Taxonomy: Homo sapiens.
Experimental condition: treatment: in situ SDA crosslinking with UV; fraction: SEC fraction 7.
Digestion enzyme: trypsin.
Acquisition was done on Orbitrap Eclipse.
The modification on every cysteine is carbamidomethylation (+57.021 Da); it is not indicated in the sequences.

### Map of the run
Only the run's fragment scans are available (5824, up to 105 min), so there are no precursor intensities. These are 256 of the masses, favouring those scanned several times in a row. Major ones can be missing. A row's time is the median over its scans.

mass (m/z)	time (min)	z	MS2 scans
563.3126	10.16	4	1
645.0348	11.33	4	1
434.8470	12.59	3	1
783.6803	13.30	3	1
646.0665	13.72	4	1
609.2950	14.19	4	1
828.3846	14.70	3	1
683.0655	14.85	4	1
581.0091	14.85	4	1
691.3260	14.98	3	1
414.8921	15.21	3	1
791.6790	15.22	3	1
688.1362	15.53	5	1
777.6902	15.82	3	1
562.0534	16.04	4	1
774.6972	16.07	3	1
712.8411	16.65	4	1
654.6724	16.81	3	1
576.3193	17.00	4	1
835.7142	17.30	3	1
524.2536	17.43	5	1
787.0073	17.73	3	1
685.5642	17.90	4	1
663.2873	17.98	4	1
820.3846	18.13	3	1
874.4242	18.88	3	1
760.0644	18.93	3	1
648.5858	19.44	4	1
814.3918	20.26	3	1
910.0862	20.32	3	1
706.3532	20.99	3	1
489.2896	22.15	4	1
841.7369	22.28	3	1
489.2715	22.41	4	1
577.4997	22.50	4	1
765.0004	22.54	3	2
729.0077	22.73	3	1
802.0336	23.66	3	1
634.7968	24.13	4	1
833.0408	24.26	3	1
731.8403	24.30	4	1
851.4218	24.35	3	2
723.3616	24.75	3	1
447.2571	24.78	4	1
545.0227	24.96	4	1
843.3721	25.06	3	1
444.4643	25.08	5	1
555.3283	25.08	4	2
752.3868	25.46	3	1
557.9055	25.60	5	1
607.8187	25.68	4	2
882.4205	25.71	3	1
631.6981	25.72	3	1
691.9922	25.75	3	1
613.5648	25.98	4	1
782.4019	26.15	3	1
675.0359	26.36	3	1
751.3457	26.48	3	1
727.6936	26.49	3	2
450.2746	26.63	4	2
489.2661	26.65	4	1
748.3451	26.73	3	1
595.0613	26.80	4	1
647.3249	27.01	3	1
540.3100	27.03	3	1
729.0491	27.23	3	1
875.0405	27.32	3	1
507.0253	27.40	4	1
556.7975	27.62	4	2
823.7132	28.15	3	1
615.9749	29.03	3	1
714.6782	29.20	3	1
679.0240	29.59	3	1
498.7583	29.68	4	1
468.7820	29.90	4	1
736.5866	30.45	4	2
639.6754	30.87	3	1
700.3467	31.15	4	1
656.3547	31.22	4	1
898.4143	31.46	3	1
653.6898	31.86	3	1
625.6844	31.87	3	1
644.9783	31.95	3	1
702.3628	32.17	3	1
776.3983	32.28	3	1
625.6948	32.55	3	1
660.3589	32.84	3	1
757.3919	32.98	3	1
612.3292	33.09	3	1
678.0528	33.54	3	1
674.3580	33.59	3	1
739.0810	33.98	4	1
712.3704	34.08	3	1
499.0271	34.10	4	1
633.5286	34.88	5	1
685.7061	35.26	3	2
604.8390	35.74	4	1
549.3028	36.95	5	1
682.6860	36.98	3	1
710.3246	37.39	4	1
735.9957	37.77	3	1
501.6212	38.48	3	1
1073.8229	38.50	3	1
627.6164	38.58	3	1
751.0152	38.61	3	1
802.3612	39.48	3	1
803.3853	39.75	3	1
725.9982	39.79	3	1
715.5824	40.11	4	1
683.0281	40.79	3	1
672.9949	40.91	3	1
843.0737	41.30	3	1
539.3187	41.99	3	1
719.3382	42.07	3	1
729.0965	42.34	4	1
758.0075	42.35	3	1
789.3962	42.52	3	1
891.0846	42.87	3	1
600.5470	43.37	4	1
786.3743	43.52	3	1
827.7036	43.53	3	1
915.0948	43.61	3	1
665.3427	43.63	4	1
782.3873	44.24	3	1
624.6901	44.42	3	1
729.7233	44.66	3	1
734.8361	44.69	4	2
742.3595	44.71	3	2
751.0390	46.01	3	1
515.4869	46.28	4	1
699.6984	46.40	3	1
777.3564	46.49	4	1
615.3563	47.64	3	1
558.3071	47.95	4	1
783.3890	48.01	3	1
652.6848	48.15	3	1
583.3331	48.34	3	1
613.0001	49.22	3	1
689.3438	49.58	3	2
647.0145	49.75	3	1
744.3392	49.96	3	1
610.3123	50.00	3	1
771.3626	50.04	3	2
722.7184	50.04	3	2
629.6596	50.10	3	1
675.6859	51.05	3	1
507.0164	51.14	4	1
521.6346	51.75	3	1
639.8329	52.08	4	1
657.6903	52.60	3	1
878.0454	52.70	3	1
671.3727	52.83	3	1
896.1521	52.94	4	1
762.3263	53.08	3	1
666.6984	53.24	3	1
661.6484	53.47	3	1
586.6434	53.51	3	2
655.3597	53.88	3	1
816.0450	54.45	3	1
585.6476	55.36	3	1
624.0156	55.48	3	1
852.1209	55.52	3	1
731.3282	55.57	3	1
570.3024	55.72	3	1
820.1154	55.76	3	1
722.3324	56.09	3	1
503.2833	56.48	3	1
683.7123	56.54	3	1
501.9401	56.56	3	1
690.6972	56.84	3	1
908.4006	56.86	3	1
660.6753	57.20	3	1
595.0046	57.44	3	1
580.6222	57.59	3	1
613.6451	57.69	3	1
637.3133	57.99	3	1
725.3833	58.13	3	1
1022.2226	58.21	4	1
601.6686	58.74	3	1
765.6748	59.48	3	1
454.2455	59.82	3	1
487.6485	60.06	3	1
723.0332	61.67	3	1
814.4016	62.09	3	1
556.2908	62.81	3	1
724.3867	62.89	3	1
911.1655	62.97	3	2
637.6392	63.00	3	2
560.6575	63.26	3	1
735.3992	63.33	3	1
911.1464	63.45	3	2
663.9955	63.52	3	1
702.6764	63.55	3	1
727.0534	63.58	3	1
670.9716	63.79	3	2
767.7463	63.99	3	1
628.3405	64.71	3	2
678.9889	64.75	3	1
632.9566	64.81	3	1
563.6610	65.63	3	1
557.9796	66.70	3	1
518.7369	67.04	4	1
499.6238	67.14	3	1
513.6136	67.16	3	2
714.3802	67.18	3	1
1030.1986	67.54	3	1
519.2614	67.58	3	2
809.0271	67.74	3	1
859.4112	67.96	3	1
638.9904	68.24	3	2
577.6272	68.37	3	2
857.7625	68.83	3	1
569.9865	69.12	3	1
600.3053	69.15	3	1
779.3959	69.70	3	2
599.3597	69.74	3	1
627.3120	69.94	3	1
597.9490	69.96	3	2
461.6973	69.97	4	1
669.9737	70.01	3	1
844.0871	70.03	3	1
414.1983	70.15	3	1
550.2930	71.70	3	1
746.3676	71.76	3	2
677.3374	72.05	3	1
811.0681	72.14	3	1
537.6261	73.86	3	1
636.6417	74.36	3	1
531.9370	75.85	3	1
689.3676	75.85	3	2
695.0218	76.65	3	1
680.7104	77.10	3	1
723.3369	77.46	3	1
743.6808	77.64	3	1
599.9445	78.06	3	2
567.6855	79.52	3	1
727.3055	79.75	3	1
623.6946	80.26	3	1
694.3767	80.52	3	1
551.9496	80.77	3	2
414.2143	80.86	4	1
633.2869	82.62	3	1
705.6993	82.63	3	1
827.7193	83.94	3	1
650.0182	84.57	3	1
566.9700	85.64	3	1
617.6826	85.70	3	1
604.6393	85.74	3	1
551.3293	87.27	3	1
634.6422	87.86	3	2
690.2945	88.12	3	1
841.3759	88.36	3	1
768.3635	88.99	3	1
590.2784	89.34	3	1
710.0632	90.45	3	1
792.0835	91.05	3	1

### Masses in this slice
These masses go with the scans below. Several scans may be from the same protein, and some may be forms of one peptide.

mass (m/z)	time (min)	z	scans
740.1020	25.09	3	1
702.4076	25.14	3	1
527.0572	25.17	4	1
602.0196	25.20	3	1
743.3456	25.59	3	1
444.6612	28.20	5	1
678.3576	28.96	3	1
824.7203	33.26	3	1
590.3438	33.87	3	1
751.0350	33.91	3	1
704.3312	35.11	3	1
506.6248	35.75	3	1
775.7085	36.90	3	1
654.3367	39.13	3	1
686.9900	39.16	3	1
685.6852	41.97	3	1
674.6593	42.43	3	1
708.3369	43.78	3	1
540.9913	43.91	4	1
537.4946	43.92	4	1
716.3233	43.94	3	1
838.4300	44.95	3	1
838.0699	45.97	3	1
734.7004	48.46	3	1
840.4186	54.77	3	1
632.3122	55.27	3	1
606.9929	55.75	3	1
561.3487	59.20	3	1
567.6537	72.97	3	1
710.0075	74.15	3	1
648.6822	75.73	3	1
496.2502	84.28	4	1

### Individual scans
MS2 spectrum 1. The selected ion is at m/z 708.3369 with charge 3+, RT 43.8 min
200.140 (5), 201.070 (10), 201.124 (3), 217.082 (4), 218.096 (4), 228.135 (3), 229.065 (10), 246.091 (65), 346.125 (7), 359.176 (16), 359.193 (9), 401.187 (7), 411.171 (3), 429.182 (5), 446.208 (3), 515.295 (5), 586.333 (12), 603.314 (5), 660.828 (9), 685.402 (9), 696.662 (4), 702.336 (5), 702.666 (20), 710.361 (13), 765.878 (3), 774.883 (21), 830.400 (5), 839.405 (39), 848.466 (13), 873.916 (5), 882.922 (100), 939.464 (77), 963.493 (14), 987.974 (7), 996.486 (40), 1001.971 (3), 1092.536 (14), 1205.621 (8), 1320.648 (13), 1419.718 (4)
Match: MNLSEEVDLEDYVARPDK
Reliability: very high
Protein: 26S proteasome regulatory subunit 6B (PSMC4, P43686)
Peak identities: internal-NL-CO (200.140), internal-LS (201.124), internal-SE (217.082), a2 (218.096), internal-NL (228.135), b2-NH3 (229.065), b2 (246.091), internal-SEE (346.125), b3 (359.176), y3 (359.193), b4-NH3 (429.182), b4 (446.208), y4 (515.295), y5 (586.333), y10++ (603.314), y11++ (660.828), y6 (685.402), precursor-H2O+++ (702.336), precursor-NH3+++ (702.666), y12++ (710.361), y13-H2O++ (765.878), y13++ (774.883), y14-H2O++ (830.400), y14++ (839.405), y7 (848.466), y16++ (939.464), y8 (963.493), y17-NH3++ (987.974), y17++ (996.486), y9 (1092.536), y10 (1205.621), y11 (1320.648), y12 (1419.718)

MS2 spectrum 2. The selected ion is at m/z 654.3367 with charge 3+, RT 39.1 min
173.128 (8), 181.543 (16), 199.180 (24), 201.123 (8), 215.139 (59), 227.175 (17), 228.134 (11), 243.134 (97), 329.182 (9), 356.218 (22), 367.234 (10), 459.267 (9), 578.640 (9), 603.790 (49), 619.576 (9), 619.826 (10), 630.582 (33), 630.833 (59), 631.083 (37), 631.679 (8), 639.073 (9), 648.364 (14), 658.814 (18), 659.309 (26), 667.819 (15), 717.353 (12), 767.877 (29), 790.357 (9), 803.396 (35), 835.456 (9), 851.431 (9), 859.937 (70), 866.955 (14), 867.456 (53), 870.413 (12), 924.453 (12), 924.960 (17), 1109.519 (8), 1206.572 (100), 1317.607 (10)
Match: IELATVQPGQNFHMFTK
Reliability: very high
Protein: Proteasome subunit alpha type-5 (PSMA5, P28066)
Peak identities: internal-TV-CO (173.128), internal-TV (201.123), a2 (215.139), internal-VQ (228.134), b2 (243.134), internal-TVQ (329.182), b3 (356.218), y10++ (603.790), y11-H2O++ (658.814), y11-NH3++ (659.309), y11++ (667.819), y12++ (717.353), y13++ (767.877), y14++ (803.396), b8-NH3 (835.456), y15-NH3++ (851.431), y15++ (859.937), y9 (1109.519), y10 (1206.572), y11-NH3 (1317.607)

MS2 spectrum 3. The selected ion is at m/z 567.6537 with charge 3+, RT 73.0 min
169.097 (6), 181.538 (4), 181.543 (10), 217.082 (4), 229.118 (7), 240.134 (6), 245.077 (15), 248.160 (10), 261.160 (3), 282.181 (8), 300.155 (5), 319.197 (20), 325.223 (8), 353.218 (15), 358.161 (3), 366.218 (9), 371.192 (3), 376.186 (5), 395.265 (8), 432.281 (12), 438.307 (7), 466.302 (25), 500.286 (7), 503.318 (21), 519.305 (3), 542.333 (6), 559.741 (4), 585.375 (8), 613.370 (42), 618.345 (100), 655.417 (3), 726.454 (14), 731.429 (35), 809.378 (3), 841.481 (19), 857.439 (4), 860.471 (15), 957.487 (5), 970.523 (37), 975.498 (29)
Match: APAIIFIDEIDAIATK
Reliability: very high
Protein: 26S proteasome regulatory subunit 6B (PSMC4, P43686)
Peak identities: b2 (169.097), internal-DE-CO (217.082), internal-ID (229.118), b3 (240.134), internal-DE (245.077), y2 (248.160), internal-IF (261.160), internal-PAI (282.181), internal-IDA (300.155), y3 (319.197), a4 (325.223), b4 (353.218), internal-IDE (358.161), y7++ (366.218), internal-DAIA (371.192), internal-FID (376.186), internal-PAII (395.265), y4 (432.281), a5 (438.307), b5 (466.302), y5 (503.318), internal-PAIIF (542.333), a6 (585.375), b6 (613.370), y6 (618.345), internal-PAIIFI (655.417), b7 (726.454), y7 (731.429), b8 (841.481), y8 (860.471), y9-H2O (957.487), b9 (970.523), y9 (975.498)

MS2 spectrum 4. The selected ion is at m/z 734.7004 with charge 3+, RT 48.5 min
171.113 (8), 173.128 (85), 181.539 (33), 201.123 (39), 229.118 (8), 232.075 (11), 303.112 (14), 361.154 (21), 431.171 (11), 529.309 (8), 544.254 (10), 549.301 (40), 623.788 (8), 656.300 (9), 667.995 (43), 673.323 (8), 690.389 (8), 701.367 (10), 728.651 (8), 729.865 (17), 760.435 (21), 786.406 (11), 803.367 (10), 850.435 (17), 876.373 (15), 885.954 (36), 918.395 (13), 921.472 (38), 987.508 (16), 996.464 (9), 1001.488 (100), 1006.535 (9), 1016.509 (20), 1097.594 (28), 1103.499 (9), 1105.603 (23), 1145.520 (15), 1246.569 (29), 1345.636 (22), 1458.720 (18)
Match: SICAAQILVTNLDFHDEQK
Reliability: very high
Protein: Delta-1-pyrroline-5-carboxylate synthase (ALDH18A1, P54886)
Peak identities: a2 (173.128), b2 (201.123), internal-LD (229.118), internal-CA (232.075), internal-CAA (303.112), b3 (361.154), internal-CAAQ (431.171), y10++ (623.788), y5 (656.300), y17+++ (667.995), y11++ (673.323), y12++ (729.865), y13++ (786.406), y6 (803.367), y14++ (850.435), y15++ (885.954), y7 (918.395), y16++ (921.472), y17++ (1001.488), y9 (1145.520), y10 (1246.569), y11 (1345.636), y12 (1458.720)

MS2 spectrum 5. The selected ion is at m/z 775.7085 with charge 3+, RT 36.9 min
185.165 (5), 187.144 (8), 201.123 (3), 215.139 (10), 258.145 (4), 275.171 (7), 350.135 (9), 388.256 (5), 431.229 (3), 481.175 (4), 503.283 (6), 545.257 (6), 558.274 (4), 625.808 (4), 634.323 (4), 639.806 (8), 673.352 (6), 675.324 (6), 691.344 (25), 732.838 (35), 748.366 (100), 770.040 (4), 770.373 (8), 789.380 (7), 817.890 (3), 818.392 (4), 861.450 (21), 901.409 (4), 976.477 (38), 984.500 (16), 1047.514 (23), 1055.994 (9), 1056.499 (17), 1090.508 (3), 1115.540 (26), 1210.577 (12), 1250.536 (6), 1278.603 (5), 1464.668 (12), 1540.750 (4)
Match: LTSDQKPDVMYADIGGMDIQK
Reliability: very high
Protein: 26S proteasome regulatory subunit 6B (PSMC4, P43686)
Peak identities: a2 (187.144), b2 (215.139), y2-NH3 (258.145), y2 (275.171), internal-YAD (350.135), y3 (388.256), y8++ (431.229), internal-MYAD (481.175), y4 (503.283), b5 (545.257), b10++ (558.274), y5 (634.323), b11++ (639.806), b6 (673.352), b12++ (675.324), y6 (691.344), b13++ (732.838), y7 (748.366), precursor-NH3+++ (770.040), precursor-NH3+++ iso1 (770.373), b14++ (789.380), b15++ (817.890), b15++ iso1 (818.392), y8 (861.450), y9 (976.477), b9 (984.500), y10 (1047.514), y19++ (1055.994), y19++ iso1 (1056.499), b10 (1115.540), y11 (1210.577), b11 (1278.603), b13 (1464.668)

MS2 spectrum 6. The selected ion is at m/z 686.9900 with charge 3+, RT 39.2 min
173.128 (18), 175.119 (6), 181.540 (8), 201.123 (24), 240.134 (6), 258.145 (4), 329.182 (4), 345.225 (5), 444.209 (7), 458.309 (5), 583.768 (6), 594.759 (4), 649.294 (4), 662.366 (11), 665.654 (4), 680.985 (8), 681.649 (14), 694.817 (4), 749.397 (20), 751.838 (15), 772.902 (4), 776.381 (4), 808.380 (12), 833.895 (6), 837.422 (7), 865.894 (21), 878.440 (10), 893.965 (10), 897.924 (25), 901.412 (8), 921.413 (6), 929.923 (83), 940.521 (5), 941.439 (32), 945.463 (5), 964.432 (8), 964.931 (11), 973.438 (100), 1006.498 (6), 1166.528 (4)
Match: unassigned

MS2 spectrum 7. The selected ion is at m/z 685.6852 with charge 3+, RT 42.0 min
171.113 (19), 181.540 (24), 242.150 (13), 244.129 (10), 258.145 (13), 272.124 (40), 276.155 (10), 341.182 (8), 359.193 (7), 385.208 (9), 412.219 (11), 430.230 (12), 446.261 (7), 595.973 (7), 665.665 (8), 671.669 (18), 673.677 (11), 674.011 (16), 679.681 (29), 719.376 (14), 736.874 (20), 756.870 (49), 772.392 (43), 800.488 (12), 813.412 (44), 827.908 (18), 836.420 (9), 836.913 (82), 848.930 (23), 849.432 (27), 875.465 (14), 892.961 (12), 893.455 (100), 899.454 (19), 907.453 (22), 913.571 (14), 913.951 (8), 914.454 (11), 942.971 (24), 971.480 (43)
Match: LGSTAIGIQTSEGVCLAVEK, carrying a sodium ion in place of a proton (+21.982 Da) at an undetermined site
Reliability: high
Protein: Proteasome subunit alpha type-5 (PSMA5, P28066)
Peak identities: b2 (171.113), internal-AIG (242.150), b3 (258.145), y2 (276.155), b4-H2O (341.182), b4 (359.193), b5-H2O (412.219), b5 (430.230), y4 (446.261), precursor-H2O+++ (679.681), y6 (719.376), y14++ (756.870), y15++ (813.412), y16++ (848.930), y16++ iso1 (849.432), y8 (875.465), y17++ (899.454), y18++ (942.971), y19++ (971.480)

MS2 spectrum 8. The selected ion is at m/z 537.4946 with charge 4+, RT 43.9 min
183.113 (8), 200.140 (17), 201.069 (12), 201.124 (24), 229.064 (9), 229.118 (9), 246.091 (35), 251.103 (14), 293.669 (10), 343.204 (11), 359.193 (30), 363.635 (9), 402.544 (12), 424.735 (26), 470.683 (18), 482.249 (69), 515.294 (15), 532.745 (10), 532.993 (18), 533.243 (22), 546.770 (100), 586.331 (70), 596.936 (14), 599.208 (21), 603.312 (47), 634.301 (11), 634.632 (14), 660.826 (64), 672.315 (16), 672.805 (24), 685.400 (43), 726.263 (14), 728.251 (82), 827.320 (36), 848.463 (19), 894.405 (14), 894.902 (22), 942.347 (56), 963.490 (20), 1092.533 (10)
Against scan 1, this peptide measures about 23.96 Da heavier. Shared peaks include that scan's y4, y5, y6, y7, y8, y9, y10++ and y11++.
Match: MNLSEEVDLEDYVARPDK with an aluminium ion in place of three protons (+23.958 Da); the site is not settled
Reliability: high
Protein: 26S proteasome regulatory subunit 6B (PSMC4, P43686)
Peak identities: internal-LS-H2O (183.113), internal-LS (201.124), b2-NH3 (229.064), internal-DL (229.118), b2 (246.091), y5++ (293.669), y6++ (343.204), y3 (359.193), y10+++ (402.544), y7++ (424.735), y8++ (482.249), y4 (515.294), precursor-H2O++++ (532.993), precursor-NH3++++ (533.243), y9++ (546.770), y5 (586.331), y15+++ (596.936), y10++ (603.312), y16+++ (634.632), y11++ (660.826), y6 (685.400), b6 (728.251), b7 (827.320), y7 (848.463), b8 (942.347), y8 (963.490), y9 (1092.533)

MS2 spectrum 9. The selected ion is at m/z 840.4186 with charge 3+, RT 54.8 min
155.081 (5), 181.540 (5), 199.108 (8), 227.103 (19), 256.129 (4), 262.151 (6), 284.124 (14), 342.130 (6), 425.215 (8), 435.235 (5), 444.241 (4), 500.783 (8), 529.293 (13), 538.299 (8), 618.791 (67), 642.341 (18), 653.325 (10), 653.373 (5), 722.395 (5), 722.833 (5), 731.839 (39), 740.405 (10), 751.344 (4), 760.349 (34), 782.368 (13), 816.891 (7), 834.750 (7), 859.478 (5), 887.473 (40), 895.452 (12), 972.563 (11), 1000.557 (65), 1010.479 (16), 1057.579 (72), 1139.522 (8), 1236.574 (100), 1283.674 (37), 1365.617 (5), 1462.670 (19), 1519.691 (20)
Match: RPQTGLSFLGPEPEDLEDLYSR
Reliability: very high
Protein: 26S proteasome regulatory subunit 6B (PSMC4, P43686)
Peak identities: internal-GP (155.081), internal-PE-CO (199.108), internal-PE (227.103), y2 (262.151), internal-GPE (284.124), internal-PED (342.130), y3 (425.215), b8-H2O++ (435.235), b8++ (444.241), b9++ (500.783), b10++ (529.293), y4 (538.299), y10++ (618.791), b12++ (642.341), y5 (653.325), b6 (653.373), b7-H2O (722.395), y12-H2O++ (722.833), y12++ (731.839), b7 (740.405), y13-H2O++ (751.344), y13++ (760.349), y6 (782.368), y14++ (816.891), precursor-NH3+++ (834.750), a8 (859.478), b8 (887.473), y7 (895.452), a9 (972.563), b9 (1000.557), y8 (1010.479), b10 (1057.579), y9 (1139.522), y10 (1236.574), b12 (1283.674), y11 (1365.617), y12 (1462.670), y13 (1519.691)

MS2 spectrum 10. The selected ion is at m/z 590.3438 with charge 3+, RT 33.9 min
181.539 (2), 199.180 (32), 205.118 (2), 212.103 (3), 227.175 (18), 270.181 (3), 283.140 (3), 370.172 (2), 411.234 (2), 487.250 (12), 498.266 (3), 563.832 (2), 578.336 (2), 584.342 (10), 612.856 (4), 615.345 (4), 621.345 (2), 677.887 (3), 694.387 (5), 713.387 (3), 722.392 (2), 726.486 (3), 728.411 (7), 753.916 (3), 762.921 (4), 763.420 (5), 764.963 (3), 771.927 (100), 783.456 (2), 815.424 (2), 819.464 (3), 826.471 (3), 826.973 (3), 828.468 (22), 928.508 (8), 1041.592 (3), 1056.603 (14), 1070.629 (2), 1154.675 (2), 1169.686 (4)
Match: ILSTIDRELLKPNASV
Reliability: very high
Protein: 26S proteasome regulatory subunit 6B (PSMC4, P43686)
Peak identities: a2 (199.180), y2 (205.118), internal-PN (212.103), b2 (227.175), internal-PNA (283.140), internal-PNAS (370.172), internal-KPNA (411.234), y5 (487.250), y10++ (563.832), precursor-H2O+++ (584.342), y6 (615.345), y11++ (621.345), y12++ (677.887), y13++ (728.411), y14-H2O++ (762.921), y14-NH3++ (763.420), y14++ (771.927), y15-H2O++ (819.464), b15++ (826.471), b15++ iso1 (826.973), y15++ (828.468), b8 (928.508), b9 (1041.592), b10 (1154.675)

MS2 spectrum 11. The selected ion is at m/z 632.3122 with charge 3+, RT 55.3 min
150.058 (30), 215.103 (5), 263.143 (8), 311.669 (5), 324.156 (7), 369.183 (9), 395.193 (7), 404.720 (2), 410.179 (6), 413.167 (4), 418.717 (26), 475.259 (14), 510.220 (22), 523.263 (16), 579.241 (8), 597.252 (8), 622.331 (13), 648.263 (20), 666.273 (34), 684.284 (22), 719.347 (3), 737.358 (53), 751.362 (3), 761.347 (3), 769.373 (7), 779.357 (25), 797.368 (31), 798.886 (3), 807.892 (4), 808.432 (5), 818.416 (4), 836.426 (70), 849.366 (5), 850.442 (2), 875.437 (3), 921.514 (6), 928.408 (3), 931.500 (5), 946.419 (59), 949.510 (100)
Match: HSNALVDVLPPEADSSIM
Reliability: very high
Protein: 26S proteasome regulatory subunit 6B (PSMC4, P43686)
Peak identities: y1 (150.058), internal-VD (215.103), y2 (263.143), b6++ (311.669), internal-PPE (324.156), b7++ (369.183), internal-PPEA (395.193), b4 (410.179), internal-PEAD (413.167), b8++ (418.717), b9++ (475.259), internal-PPEAD (510.220), b5 (523.263), internal-PPEADS (597.252), b6 (622.331), b7-H2O (719.347), b7 (737.358), b16-H2O++ (807.892), a8 (808.432), b8-H2O (818.416), b8 (836.426), y8 (849.366), a9 (921.514), y9-H2O (928.408), b9-H2O (931.500), y9 (946.419), b9 (949.510)

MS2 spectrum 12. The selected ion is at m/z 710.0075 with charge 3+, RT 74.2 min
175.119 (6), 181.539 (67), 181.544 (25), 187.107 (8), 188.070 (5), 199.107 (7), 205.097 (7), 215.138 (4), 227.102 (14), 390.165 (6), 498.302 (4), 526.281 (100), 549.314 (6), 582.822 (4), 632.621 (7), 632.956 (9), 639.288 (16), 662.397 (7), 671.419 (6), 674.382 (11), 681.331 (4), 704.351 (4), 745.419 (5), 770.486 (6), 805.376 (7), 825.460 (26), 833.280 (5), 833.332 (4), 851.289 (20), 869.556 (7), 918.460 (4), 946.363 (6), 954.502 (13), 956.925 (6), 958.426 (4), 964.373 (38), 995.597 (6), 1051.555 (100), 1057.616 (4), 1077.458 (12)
Match: IMDSCDELIPEYLNFIR
Reliability: very high
Protein: Heat shock protein HSP 90-beta (HSP90AB1, P08238)
Peak identities: y1 (175.119), internal-PE-CO (199.107), internal-PE (227.102), internal-PEY (390.165), y8++ (526.281), y4 (549.314), y9++ (582.822), y5 (662.397), y6 (825.460), b7-H2O (833.280), b7 (851.289), b8-H2O (946.363), y7 (954.502), b8 (964.373), y8 (1051.555), b9 (1077.458)

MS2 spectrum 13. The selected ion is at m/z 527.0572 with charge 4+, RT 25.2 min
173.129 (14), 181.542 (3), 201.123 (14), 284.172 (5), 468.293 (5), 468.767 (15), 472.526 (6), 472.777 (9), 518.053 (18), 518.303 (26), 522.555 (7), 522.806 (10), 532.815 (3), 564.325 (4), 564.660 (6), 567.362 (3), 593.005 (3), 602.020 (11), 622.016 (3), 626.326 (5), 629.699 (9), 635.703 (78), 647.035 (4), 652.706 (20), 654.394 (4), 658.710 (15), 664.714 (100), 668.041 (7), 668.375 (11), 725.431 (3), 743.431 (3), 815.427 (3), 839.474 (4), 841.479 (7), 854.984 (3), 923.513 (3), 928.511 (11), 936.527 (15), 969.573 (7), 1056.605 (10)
Match: LSTIDRELLKPNASVALHK
Reliability: very high
Protein: 26S proteasome regulatory subunit 6B (PSMC4, P43686)
Peak identities: a2 (173.129), b2 (201.123), y2 (284.172), y4 (468.293), y9++ (468.767), precursor-H2O++++ (522.555), precursor-NH3++++ (522.806), y10++ (532.815), y15+++ (564.325), y15+++ iso1 (564.660), y5 (567.362), y16+++ (602.020), y17+++ (635.703), y6 (654.394), y18+++ (664.714), b6-H2O (668.375), y7 (725.431), b7 (815.427), y8 (839.474), b16++ (854.984), b8 (928.511), y9 (936.527)

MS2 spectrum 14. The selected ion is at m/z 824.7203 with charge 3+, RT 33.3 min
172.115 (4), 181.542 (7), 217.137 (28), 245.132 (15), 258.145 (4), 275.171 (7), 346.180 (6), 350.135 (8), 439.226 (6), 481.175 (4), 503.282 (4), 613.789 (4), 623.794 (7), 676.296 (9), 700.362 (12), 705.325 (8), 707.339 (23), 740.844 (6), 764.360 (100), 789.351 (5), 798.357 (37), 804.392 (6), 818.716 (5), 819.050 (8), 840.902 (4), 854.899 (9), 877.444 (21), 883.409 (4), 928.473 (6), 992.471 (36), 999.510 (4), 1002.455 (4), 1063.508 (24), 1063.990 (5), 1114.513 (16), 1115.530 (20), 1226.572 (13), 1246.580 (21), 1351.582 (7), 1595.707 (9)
Match: MLTSDQKPDVMYADIGGM[Oxidation]DIQK
Reliability: very high
Protein: 26S proteasome regulatory subunit 6B (PSMC4, P43686)
Peak identities: a2 (217.137), b2 (245.132), y2-NH3 (258.145), y2 (275.171), b3 (346.180), internal-YAD (350.135), y8++ (439.226), internal-MYAD (481.175), y4 (503.282), y11++ (613.789), b11++ (623.794), b6 (676.296), y7-CH4SO (700.362), b12++ (705.325), y6 (707.339), b13++ (740.844), y7 (764.360), b14-H2O++ (789.351), b14++ (798.357), b7 (804.392), precursor-H2O+++ (818.716), precursor-NH3+++ (819.050), b15++ (854.899), y8 (877.444), b16++ (883.409), y9-CH4SO (928.473), y9 (992.471), y10-CH4SO (999.510), y10 (1063.508), y19++ (1063.990), y20++ (1114.513), b10 (1115.530), y11 (1226.572), b11 (1246.580), b14 (1595.707)

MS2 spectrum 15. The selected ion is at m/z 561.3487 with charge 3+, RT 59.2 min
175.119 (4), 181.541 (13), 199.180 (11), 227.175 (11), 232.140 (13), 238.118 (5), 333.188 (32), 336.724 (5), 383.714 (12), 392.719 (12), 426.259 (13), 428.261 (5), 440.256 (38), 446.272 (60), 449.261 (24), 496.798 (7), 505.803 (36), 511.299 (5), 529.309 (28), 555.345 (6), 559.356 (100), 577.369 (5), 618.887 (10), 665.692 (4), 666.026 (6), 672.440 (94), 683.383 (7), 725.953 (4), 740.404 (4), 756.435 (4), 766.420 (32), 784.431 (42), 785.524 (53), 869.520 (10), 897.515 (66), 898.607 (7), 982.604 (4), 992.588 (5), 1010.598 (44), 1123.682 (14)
Match: RASITPGTILIILTGR
Reliability: very high
Protein: Large ribosomal subunit protein eL6 (RPL6, Q02878)
Peak identities: y1 (175.119), internal-IL-CO (199.180), internal-IL (227.175), y2 (232.140), y3 (333.188), y6++ (336.724), b8-H2O++ (383.714), b8++ (392.719), b4 (428.261), b9-H2O++ (440.256), y4 (446.272), b9++ (449.261), b10-H2O++ (496.798), b10++ (505.803), b5-H2O (511.299), b5 (529.309), precursor-H2O+++ (555.345), y5 (559.356), y11++ (577.369), b12++ (618.887), y6 (672.440), b7 (683.383), b14++ (725.953), a8 (756.435), b8-H2O (766.420), b8 (784.431), y7 (785.524), a9 (869.520), b9 (897.515), y8 (898.607), a10 (982.604), b10-H2O (992.588), b10 (1010.598), b11 (1123.682)

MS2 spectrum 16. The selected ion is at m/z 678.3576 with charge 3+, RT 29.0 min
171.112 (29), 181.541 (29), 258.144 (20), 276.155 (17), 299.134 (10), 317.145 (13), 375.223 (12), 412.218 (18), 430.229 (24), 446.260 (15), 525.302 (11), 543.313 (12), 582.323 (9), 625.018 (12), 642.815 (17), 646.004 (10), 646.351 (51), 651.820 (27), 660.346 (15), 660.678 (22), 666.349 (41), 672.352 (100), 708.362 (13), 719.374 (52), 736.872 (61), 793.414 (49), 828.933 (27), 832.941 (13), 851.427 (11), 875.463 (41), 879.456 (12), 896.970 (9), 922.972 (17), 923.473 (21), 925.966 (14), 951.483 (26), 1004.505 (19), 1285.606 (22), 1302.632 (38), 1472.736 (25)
Relative to scan 7, the neutral mass is about 21.98 Da lighter. Shared peaks include that scan's b2, b3, b5, y2, y4, y6 and y8.
Match: LGSTAIGIQTSEGVCLAVEK
Reliability: very high
Protein: Proteasome subunit alpha type-5 (PSMA5, P28066)
Peak identities: b2 (171.112), b3 (258.144), y2 (276.155), internal-QTS-H2O (299.134), internal-QTS (317.145), y3 (375.223), b5-H2O (412.218), b5 (430.229), y4 (446.260), b6-H2O (525.302), b6 (543.313), b7-H2O (582.323), y12-H2O++ (651.820), precursor-H2O+++ (672.352), y13-H2O++ (708.362), y6 (719.374), y14-H2O++ (736.872), y15-H2O++ (793.414), y16-H2O++ (828.933), y8 (875.463), y17-H2O++ (879.456), y18-H2O++ (922.972), y18-NH3++ (923.473), y19-H2O++ (951.483), y9 (1004.505), y12-H2O (1302.632), y14-H2O (1472.736)

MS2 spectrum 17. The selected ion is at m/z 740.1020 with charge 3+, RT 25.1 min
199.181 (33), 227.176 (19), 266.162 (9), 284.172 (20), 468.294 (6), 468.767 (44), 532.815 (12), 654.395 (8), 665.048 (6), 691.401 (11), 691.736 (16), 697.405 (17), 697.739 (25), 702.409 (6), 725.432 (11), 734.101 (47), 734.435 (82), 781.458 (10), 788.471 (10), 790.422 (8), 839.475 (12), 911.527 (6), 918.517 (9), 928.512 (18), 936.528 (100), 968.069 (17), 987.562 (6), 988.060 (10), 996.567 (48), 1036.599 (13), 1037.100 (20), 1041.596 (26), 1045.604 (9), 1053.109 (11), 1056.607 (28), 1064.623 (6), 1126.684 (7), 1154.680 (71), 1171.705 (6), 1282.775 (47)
Against scan 13, this peptide measures about 113.08 Da heavier. The peaks in common include scan 13's y2, y4, y6, y7, y8, y9, y9++ and y10++. Shifted by that mass, divided by the ion's charge: that scan's b7 to 928.512 (b8 here), b8 to 1041.596 (b9 here), b16++ to 911.527 (b17++ here), y18+++ to 702.409 (y19+++ here).
Match: ILSTIDRELLKPNASVALHK
Reliability: very high
Protein: 26S proteasome regulatory subunit 6B (PSMC4, P43686)
Peak identities: a2 (199.181), b2 (227.176), y2-H2O (266.162), y2 (284.172), y4 (468.294), y9++ (468.767), y10++ (532.815), y6 (654.395), y19+++ (702.409), y7 (725.432), precursor-H2O+++ (734.101), precursor-NH3+++ (734.435), b7-H2O (781.458), y14++ (788.471), y8 (839.475), b17++ (911.527), y9-H2O (918.517), b8 (928.512), y9 (936.528), b18++ (968.069), y18-H2O++ (987.562), y18-NH3++ (988.060), y18++ (996.567), b19++ (1036.599), b19++ iso1 (1037.100), b9 (1041.596), y19++ (1053.109), y10 (1064.623), a10 (1126.684), b10 (1154.680), b11 (1282.775)

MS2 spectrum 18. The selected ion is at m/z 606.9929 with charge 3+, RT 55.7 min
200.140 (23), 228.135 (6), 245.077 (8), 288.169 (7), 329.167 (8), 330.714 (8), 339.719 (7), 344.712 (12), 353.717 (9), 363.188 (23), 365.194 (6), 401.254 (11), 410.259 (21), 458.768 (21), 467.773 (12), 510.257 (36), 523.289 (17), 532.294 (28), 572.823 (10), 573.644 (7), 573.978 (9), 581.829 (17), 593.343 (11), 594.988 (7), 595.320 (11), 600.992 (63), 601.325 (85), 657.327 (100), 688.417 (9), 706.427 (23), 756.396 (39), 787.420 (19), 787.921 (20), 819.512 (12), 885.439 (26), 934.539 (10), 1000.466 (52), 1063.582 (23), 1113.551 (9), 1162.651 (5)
Match: unassigned

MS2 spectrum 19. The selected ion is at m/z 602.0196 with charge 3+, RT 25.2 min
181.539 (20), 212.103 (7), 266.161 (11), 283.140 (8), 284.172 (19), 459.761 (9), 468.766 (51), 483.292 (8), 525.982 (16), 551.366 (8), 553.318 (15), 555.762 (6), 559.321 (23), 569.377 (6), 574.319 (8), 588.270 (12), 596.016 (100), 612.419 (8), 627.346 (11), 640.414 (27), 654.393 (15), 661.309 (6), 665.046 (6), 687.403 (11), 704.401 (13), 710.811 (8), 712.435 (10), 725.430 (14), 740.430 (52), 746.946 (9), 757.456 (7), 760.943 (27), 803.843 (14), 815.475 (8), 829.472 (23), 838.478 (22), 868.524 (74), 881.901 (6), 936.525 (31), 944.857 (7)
Compared with scan 13, this peptide measures about 301.16 Da lighter. Recurring here: scan 13's y2, y6, y7, y9 and y9++. Shifted by that mass, divided by the ion's charge: that scan's b8 to 627.346 (b5 here), b16++ to 704.401 (b13++ here).
Match: IDRELLKPNASVALHK
Reliability: very high
Protein: 26S proteasome regulatory subunit 6B (PSMC4, P43686)
Peak identities: internal-PN (212.103), y2-H2O (266.161), internal-PNA (283.140), y2 (284.172), y9-H2O++ (459.761), y9++ (468.766), b8++ (483.292), y14+++ (525.982), precursor-H2O+++ (596.016), b5 (627.346), y6 (654.393), b13++ (704.401), a6 (712.435), y7 (725.430), b6 (740.430), b14++ (760.943), b15++ (829.472), b7 (868.524), y9 (936.525)

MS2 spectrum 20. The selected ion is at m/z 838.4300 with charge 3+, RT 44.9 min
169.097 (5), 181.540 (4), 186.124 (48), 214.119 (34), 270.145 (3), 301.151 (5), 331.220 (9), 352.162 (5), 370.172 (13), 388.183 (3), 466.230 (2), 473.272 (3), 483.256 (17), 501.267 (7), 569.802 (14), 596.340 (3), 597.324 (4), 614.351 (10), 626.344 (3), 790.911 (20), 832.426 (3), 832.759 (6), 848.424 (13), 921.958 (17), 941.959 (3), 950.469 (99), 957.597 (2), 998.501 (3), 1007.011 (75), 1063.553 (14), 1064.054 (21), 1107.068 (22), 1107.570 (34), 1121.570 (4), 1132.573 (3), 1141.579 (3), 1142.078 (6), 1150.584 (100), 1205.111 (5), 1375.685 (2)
Match: NVSSILGFDSNQLPANAPIEDRR
Reliability: very high
Protein: [Pyruvate dehydrogenase [acetyl-transferring]]-phosphatase 1, mitochondrial (PDP1, Q9P0J1)
Peak identities: internal-PA (169.097), a2 (186.124), b2 (214.119), b3 (301.151), y2 (331.220), b4-H2O (370.172), b4 (388.183), a5 (473.272), b5-H2O (483.256), b5 (501.267), y10++ (569.802), b6-H2O (596.340), b6-NH3 (597.324), b6 (614.351), y11++ (626.344), y14++ (790.911), precursor-H2O+++ (832.426), precursor-NH3+++ (832.759), y15++ (848.424), y16++ (921.958), y17-NH3++ (941.959), y17++ (950.469), y18-NH3++ (998.501), y18++ (1007.011), y19++ (1063.553), y19++ iso1 (1064.054), y20++ (1107.068), y20++ iso1 (1107.570), y10-NH3 (1121.570), y21-H2O++ (1141.579), y21-NH3++ (1142.078), y21++ (1150.584), b13 (1375.685)

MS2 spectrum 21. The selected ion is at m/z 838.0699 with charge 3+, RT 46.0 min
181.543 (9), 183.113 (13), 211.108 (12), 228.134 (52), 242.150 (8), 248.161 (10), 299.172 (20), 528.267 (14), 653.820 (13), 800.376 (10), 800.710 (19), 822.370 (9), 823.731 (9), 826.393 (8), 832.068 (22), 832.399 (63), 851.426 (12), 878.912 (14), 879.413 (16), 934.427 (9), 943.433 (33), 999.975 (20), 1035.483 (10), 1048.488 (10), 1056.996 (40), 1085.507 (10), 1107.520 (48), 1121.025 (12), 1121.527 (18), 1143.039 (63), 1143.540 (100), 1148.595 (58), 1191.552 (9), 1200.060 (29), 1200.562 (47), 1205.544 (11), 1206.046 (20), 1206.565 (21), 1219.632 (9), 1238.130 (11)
Match: unassigned

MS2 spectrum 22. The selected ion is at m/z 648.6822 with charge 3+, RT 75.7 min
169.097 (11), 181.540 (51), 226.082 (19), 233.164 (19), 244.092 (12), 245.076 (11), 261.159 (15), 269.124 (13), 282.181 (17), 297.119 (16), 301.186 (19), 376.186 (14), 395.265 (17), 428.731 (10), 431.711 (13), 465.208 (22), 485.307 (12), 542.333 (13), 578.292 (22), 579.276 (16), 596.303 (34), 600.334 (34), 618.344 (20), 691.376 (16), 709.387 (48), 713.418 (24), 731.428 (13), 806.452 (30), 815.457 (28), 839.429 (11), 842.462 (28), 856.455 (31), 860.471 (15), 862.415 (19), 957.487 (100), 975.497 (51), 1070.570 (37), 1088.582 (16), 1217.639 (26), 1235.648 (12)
Compared with scan 3, the neutral mass is about 243.09 Da heavier. Recurring here: scan 3's y6, y7, y8 and y9. Moved by the same mass: scan 3's b4 to 596.303 (b6 here), b5 to 709.387 (b7 here), b6 to 856.455 (b8 here).
Match: ENAPAIIFIDEIDAIATK
Reliability: very high
Protein: 26S proteasome regulatory subunit 6B (PSMC4, P43686)
Peak identities: internal-AP (169.097), b2-H2O (226.082), internal-IF-CO (233.164), b2 (244.092), internal-DE (245.076), internal-IF (261.159), internal-PAI (282.181), b3-H2O (297.119), y3-H2O (301.186), internal-FID (376.186), internal-PAII (395.265), b5-H2O (465.208), y5-H2O (485.307), internal-PAIIF (542.333), b6-H2O (578.292), b6-NH3 (579.276), b6 (596.303), y6-H2O (600.334), y6 (618.344), b7-H2O (691.376), b7 (709.387), y7-H2O (713.418), y7 (731.428), y15-H2O++ (806.452), y15++ (815.457), b8-NH3 (839.429), y8-H2O (842.462), b8 (856.455), y8 (860.471), y9-H2O (957.487), y9 (975.497), y10-H2O (1070.570), y10 (1088.582), y11-H2O (1217.639), y11 (1235.648)

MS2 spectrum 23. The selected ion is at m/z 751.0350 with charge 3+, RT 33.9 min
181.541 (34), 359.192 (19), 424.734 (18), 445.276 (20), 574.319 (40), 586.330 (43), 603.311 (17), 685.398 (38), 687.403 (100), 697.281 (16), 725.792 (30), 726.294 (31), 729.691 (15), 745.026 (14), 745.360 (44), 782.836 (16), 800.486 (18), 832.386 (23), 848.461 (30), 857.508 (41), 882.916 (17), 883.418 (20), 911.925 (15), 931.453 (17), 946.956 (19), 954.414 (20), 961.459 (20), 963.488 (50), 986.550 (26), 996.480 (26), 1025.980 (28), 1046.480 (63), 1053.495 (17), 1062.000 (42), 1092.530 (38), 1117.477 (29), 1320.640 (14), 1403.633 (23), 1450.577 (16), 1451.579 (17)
Compared with scan 1, this peptide measures about 128.09 Da heavier. Shared peaks include scan 1's y5, y6, y7, y8, y9, y10++, y11 and y17++.
Match: KMNLSEEVDLEDYVARPDK
Reliability: very high
Protein: 26S proteasome regulatory subunit 6B (PSMC4, P43686)
Peak identities: y3 (359.192), y7++ (424.734), y5 (586.330), y10++ (603.311), y6 (685.398), precursor-H2O+++ (745.026), precursor-NH3+++ (745.360), b7 (832.386), y7 (848.461), y15++ (882.916), y15++ iso1 (883.418), b8 (931.453), b16++ (946.956), y8 (963.488), y17++ (996.480), b9 (1046.480), y18-NH3++ (1053.495), y18++ (1062.000), y9 (1092.530), y11 (1320.640), b12 (1403.633)

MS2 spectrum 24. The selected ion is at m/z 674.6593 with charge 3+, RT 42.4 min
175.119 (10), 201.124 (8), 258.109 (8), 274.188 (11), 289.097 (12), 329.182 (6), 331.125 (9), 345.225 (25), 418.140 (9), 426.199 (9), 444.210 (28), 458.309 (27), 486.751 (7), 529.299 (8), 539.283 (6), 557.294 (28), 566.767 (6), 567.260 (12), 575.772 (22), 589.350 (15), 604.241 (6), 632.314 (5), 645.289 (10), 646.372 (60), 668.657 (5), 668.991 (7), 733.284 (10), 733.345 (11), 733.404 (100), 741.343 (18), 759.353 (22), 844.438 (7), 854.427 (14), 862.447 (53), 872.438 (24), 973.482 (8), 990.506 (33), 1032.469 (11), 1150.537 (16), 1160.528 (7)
Match: ISGADIN[Deamidated]SICQESGMLAVR
Reliability: high
Protein: 26S proteasome regulatory subunit 6B (PSMC4, P43686)
Peak identities: y1 (175.119), b2 (201.124), internal-QE (258.109), y2 (274.188), internal-CQ (289.097), b4 (329.182), internal-SGAD (331.125), y3 (345.225), internal-CQE (418.140), b5-H2O (426.199), b5 (444.210), y4 (458.309), y9-H2O++ (486.751), a6 (529.299), b6-H2O (539.283), b6 (557.294), y10-H2O++ (566.767), y10-NH3++ (567.260), y10++ (575.772), y5 (589.350), y11++ (632.314), y6 (646.372), precursor-H2O+++ (668.657), precursor-NH3+++ (668.991), y13++ (733.345), y7 (733.404), b8-H2O (741.343), b8 (759.353), y8-H2O (844.438), b9-H2O (854.427), y8 (862.447), b9 (872.438), y9-NH3 (973.482), y9 (990.506), b10 (1032.469), y10 (1150.537), b11 (1160.528)

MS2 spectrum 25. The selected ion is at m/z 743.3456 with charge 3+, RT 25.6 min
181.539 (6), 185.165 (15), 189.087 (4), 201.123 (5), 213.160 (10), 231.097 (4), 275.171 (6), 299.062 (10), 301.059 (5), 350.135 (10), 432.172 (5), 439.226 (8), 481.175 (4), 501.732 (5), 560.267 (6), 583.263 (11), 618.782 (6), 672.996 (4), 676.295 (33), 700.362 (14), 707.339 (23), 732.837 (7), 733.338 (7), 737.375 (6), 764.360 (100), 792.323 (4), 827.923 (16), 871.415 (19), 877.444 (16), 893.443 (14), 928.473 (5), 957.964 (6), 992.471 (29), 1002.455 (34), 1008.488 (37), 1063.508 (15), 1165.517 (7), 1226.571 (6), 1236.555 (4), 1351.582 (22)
Compared with scan 14, the neutral mass is about 244.12 Da lighter. Shared peaks include that scan's y2, y6, y7, y8, y8++, y9, y10 and y11. Shifted by that mass, divided by the ion's charge: scan 14's b6 to 432.172 (b4 here), b7 to 560.267 (b5 here), b10 to 871.415 (b8 here), b11 to 1002.455 (b9 here), b11++ to 501.732 (b9++ here).
Match: TSDQKPDVMYADIGGM[Oxidation]DIQK
Reliability: very high
Protein: 26S proteasome regulatory subunit 6B (PSMC4, P43686)
Peak identities: b2 (189.087), y2 (275.171), internal-YAD (350.135), b4 (432.172), y8++ (439.226), internal-MYAD (481.175), b9++ (501.732), b5 (560.267), b10++ (583.263), b11++ (618.782), b12++ (676.295), y7-CH4SO (700.362), y6 (707.339), b13++ (732.837), b13++ iso1 (733.338), y7 (764.360), b8 (871.415), y8 (877.444), y9-CH4SO (928.473), y9 (992.471), b9 (1002.455), y10 (1063.508), b10 (1165.517), y11 (1226.571), b11 (1236.555), b12 (1351.582)

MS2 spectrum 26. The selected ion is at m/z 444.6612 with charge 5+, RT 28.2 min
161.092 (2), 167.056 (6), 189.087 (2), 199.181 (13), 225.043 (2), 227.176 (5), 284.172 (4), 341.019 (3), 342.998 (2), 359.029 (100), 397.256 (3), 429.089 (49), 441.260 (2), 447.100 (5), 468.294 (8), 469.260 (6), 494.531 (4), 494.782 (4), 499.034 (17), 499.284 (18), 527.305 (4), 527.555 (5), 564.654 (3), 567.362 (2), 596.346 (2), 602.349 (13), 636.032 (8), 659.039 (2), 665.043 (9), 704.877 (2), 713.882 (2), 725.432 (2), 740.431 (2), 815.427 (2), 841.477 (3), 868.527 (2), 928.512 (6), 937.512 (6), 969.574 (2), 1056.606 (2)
Against scan 17, the neutral mass is about 0.99 Da heavier. Recurring here: that scan's b2, b8, y2, y4 and y7. Moved by the same mass, divided by the ion's charge: scan 17's y9 to 937.512, y9++ to 469.260.
Match: ILSTIDRELLKPN[Deamidated]ASVALHK
Reliability: high
Protein: 26S proteasome regulatory subunit 6B (PSMC4, P43686)
Peak identities: a2 (199.181), b2 (227.176), y2 (284.172), y3 (397.256), precursor-NH3^5 (441.260), y4 (468.294), y9++ (469.260), y15+++ (564.654), y5 (567.362), y16+++ (602.349), y17+++ (636.032), y18+++ (665.043), y7 (725.432), precursor+++ (740.431), b8 (928.512), y9 (937.512)

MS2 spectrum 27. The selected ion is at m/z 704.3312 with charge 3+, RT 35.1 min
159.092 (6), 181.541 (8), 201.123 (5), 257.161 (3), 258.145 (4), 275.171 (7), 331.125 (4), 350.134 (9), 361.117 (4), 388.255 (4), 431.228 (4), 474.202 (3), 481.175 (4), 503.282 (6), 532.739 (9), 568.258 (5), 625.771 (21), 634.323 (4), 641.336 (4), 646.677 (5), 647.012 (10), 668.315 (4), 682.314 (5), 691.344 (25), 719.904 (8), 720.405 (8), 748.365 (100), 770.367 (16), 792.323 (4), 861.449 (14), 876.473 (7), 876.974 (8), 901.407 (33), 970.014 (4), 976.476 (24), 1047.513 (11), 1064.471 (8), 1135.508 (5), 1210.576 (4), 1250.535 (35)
Relative to scan 5, this peptide measures about 214.13 Da lighter. Recurring here: scan 5's y5, y6, y7, y8, y8++, y9, y10 and y11. Moved by the same mass, divided by the ion's charge: that scan's b5 to 331.125 (b3 here), b9 to 770.367 (b7 here), b10 to 901.407 (b8 here), b11 to 1064.471 (b9 here), b11++ to 532.739 (b9++ here).
Match: SDQKPDVMYADIGGMDIQK
Reliability: very high
Protein: 26S proteasome regulatory subunit 6B (PSMC4, P43686)
Peak identities: y2-H2O (257.161), y2-NH3 (258.145), y2 (275.171), b3 (331.125), internal-YAD (350.134), internal-GGMD (361.117), y3 (388.255), y8++ (431.228), internal-MYAD (481.175), y4 (503.282), b9++ (532.739), b10++ (568.258), b11++ (625.771), y5 (634.323), b12++ (682.314), y6 (691.344), y7 (748.365), b7 (770.367), y8 (861.449), b8 (901.407), y9 (976.476), y10 (1047.513), b9 (1064.471), b10 (1135.508), y11 (1210.576), b11 (1250.535)

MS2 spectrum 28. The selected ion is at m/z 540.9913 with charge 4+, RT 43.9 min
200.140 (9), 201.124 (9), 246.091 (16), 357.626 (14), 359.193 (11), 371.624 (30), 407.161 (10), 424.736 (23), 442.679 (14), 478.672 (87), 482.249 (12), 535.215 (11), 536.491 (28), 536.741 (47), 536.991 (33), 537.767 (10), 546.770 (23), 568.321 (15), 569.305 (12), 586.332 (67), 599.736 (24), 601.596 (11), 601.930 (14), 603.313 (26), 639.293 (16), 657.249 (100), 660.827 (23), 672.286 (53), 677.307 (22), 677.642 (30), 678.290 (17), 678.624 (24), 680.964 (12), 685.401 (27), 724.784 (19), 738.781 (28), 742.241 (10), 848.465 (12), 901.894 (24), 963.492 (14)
Relative to scan 1, this peptide measures about 37.95 Da heavier. The peaks in common include that scan's b2, y3, y5, y6, y7, y8, y10++ and y11++.
Match: MNLSEEVDLEDYVARPDK with a calcium ion in place of two protons (+37.947 Da) (unlocalised)
Reliability: high
Protein: 26S proteasome regulatory subunit 6B (PSMC4, P43686)
Peak identities: internal-LS (201.124), b2 (246.091), y3 (359.193), y7++ (424.736), y8++ (482.249), precursor-H2O++++ (536.491), precursor-NH3++++ (536.741), precursor-NH3++++ iso1 (536.991), y9-H2O++ (537.767), y9++ (546.770), y5-H2O (568.321), y5-NH3 (569.305), y5 (586.332), y15+++ (601.596), y15+++ iso1 (601.930), y10++ (603.313), y16+++ (639.293), y11++ (660.827), y17+++ (677.307), y17+++ iso1 (677.642), y6 (685.401), b6 (742.241), y7 (848.465), y8 (963.492)

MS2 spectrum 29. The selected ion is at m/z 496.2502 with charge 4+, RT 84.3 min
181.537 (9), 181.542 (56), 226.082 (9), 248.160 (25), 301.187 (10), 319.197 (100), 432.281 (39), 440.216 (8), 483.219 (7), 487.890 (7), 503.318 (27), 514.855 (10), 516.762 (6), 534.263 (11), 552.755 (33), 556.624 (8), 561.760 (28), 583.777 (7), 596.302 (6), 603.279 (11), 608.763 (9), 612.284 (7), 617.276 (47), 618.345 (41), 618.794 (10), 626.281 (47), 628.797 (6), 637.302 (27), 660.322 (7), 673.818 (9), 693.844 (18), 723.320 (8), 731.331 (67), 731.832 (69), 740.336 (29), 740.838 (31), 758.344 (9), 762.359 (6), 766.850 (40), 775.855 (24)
Match: ENAPAIIFIDEIDAIATK with a calcium ion in place of two protons (+37.947 Da); the site is not settled
Reliability: low
Protein: 26S proteasome regulatory subunit 6B (PSMC4, P43686), if the peptide is right
Peak identities: b2-H2O (226.082), y2 (248.160), y3-H2O (301.187), y3 (319.197), y4 (432.281), b5 (483.219), y5 (503.318), b6 (596.302), y6 (618.345), y11++ (637.302), y12++ (693.844)

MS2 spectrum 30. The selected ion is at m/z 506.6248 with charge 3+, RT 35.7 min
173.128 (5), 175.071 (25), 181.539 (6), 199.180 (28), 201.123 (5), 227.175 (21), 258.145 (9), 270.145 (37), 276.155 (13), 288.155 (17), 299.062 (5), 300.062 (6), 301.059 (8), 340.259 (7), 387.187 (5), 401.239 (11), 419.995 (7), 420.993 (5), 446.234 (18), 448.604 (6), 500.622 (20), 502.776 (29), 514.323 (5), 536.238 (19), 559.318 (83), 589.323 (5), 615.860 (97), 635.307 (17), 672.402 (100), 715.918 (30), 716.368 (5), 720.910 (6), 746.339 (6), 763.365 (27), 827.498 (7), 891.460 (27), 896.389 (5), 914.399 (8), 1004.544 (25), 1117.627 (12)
Match: SSLIILKQVMEEK
Reliability: very high
Protein: Proteasome subunit alpha type-5 (PSMA5, P28066)
Peak identities: internal-SL-CO (173.128), b2 (175.071), internal-LI-CO (199.180), internal-SL (201.123), internal-LI (227.175), y2-H2O (258.145), b3-H2O (270.145), y2 (276.155), b3 (288.155), internal-LII (340.259), y3-H2O (387.187), b4 (401.239), y7++ (446.234), y11+++ (448.604), precursor-H2O+++ (500.622), y8++ (502.776), b5 (514.323), y4 (536.238), y9++ (559.318), y10++ (615.860), y5 (635.307), y11++ (672.402), y12++ (715.918), y6-NH3 (746.339), y6 (763.365), y7 (891.460), y8 (1004.544), y9 (1117.627)

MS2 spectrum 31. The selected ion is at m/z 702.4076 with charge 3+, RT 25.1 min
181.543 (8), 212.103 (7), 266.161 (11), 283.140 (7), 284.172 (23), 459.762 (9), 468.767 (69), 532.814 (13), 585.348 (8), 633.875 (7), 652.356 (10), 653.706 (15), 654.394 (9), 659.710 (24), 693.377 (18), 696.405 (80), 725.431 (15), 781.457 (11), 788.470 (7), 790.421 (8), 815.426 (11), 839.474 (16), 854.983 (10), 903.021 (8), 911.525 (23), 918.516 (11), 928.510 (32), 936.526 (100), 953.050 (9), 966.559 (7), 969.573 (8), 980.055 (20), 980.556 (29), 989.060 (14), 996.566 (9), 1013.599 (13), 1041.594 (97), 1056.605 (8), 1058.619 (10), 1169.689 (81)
Same neutral mass as scan 13, in a different charge state and at about the same time. Shared peaks include that scan's b16++, y2, y6, y7, y8, y9, y9++ and y10++.
Match: LSTIDRELLKPNASVALHK
Reliability: very high
Protein: 26S proteasome regulatory subunit 6B (PSMC4, P43686)
Peak identities: internal-PN (212.103), y2-H2O (266.161), internal-PNA (283.140), y2 (284.172), y9-H2O++ (459.762), y9++ (468.767), y10++ (532.814), b10++ (585.348), b11++ (633.875), y6 (654.394), precursor-H2O+++ (696.405), y7 (725.431), y14++ (788.470), b7 (815.426), y8 (839.474), b16++ (854.983), b17++ (911.525), y9-H2O (918.516), b8 (928.510), y9 (936.526), y17++ (953.050), b18++ (980.055), b18++ iso1 (980.556), y18++ (996.566), a9 (1013.599), b9 (1041.594), b10 (1169.689)

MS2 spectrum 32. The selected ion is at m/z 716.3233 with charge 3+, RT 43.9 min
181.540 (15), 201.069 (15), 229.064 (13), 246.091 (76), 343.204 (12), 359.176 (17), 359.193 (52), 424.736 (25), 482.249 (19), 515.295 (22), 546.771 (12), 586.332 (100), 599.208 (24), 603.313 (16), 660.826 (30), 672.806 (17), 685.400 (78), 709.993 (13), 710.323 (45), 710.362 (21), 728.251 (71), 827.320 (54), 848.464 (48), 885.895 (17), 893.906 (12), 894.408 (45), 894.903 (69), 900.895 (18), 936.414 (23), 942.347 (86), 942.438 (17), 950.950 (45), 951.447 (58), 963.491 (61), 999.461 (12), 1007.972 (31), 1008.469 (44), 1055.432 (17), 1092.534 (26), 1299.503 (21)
Same neutral mass as scan 8, in a different charge state and at about the same time. A modification may sit on another residue here, which would move the fragments between the two sites. The peaks in common include scan 8's y7, y7++, y8, y8++, y9, y9++, y10++ and y11++.
Match: MNLSEEVDLEDYVARPDK + an aluminium ion in place of three protons (+23.958 Da) (site open)
Reliability: high
Protein: 26S proteasome regulatory subunit 6B (PSMC4, P43686)
Peak identities: b2-NH3 (229.064), b2 (246.091), y6++ (343.204), b3 (359.176), y3 (359.193), y7++ (424.736), y8++ (482.249), y4 (515.295), y9++ (546.771), y5 (586.332), b5 (599.208), y10++ (603.313), y11++ (660.826), y6 (685.400), precursor-H2O+++ (710.323), y12++ (710.362), b6 (728.251), b7 (827.320), y7 (848.464), b8 (942.347), y16-H2O++ (942.438), y16++ (951.447), y8 (963.491), y17-H2O++ (999.461), y17++ (1008.469), b9 (1055.432), y9 (1092.534), b11 (1299.503)

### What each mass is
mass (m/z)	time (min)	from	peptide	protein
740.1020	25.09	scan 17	ILSTIDRELLKPNASVALHK	PSMC4
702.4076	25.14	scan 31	LSTIDRELLKPNASVALHK	PSMC4
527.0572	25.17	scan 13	LSTIDRELLKPNASVALHK	PSMC4
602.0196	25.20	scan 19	IDRELLKPNASVALHK	PSMC4
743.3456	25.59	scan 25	TSDQKPDVMYADIGGM[Oxidation]DIQK	PSMC4
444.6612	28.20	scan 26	ILSTIDRELLKPN[Deamidated]ASVALHK	PSMC4
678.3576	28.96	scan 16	LGSTAIGIQTSEGVCLAVEK	PSMA5
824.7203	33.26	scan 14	MLTSDQKPDVMYADIGGM[Oxidation]DIQK	PSMC4
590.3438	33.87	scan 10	ILSTIDRELLKPNASV	PSMC4
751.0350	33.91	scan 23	KMNLSEEVDLEDYVARPDK	PSMC4
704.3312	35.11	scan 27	SDQKPDVMYADIGGMDIQK	PSMC4
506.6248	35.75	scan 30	SSLIILKQVMEEK	PSMA5
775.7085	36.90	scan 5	LTSDQKPDVMYADIGGMDIQK	PSMC4
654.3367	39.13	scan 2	IELATVQPGQNFHMFTK	PSMA5
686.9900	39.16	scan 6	unlabelled	-
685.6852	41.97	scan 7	LGSTAIGIQTSEGVCLAVEK with a sodium ion in place of a proton (+21.982 Da) (unlocalised)	PSMA5
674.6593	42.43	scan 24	ISGADIN[Deamidated]SICQESGMLAVR	PSMC4
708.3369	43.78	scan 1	MNLSEEVDLEDYVARPDK	PSMC4
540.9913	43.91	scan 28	MNLSEEVDLEDYVARPDK with a calcium ion in place of two protons (+37.947 Da) (unlocalised)	PSMC4
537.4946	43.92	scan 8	MNLSEEVDLEDYVARPDK and an aluminium ion in place of three protons (+23.958 Da), position not fixed by the fragments	PSMC4
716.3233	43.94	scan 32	MNLSEEVDLEDYVARPDK + an aluminium ion in place of three protons (+23.958 Da) (site open)	PSMC4
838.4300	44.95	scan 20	NVSSILGFDSNQLPANAPIEDRR	PDP1
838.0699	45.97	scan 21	unlabelled	-
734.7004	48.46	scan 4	SICAAQILVTNLDFHDEQK	ALDH18A1
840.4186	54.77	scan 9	RPQTGLSFLGPEPEDLEDLYSR	PSMC4
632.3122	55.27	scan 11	HSNALVDVLPPEADSSIM	PSMC4
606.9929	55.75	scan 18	unlabelled	-
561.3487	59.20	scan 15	RASITPGTILIILTGR	RPL6
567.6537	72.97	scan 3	APAIIFIDEIDAIATK	PSMC4
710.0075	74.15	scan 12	IMDSCDELIPEYLNFIR	HSP90AB1
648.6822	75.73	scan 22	ENAPAIIFIDEIDAIATK	PSMC4
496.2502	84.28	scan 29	ENAPAIIFIDEIDAIATK, carrying a calcium ion in place of two protons (+37.947 Da) at an undetermined site (only a guess)	PSMC4, if the peptide is right

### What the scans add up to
- Scans 1, 3, 5, 8, 9, 10, 11, 13, 14, 17, 19, 22, 23, 24, 25, 26, 27, 28, 31 and 32: 15 peptides of 26S proteasome regulatory subunit 6B (PSMC4, P43686). These scans cover residues 22-43, 115-174, 256-273 and 351-388 of its 418 residues. Scan 29 may belong here too.
- Scans 2, 7, 16 and 30: 3 peptides of Proteasome subunit alpha type-5 (PSMA5, P28066). These scans cover residues 33-52, 197-209 and 215-231 of its 241 residues.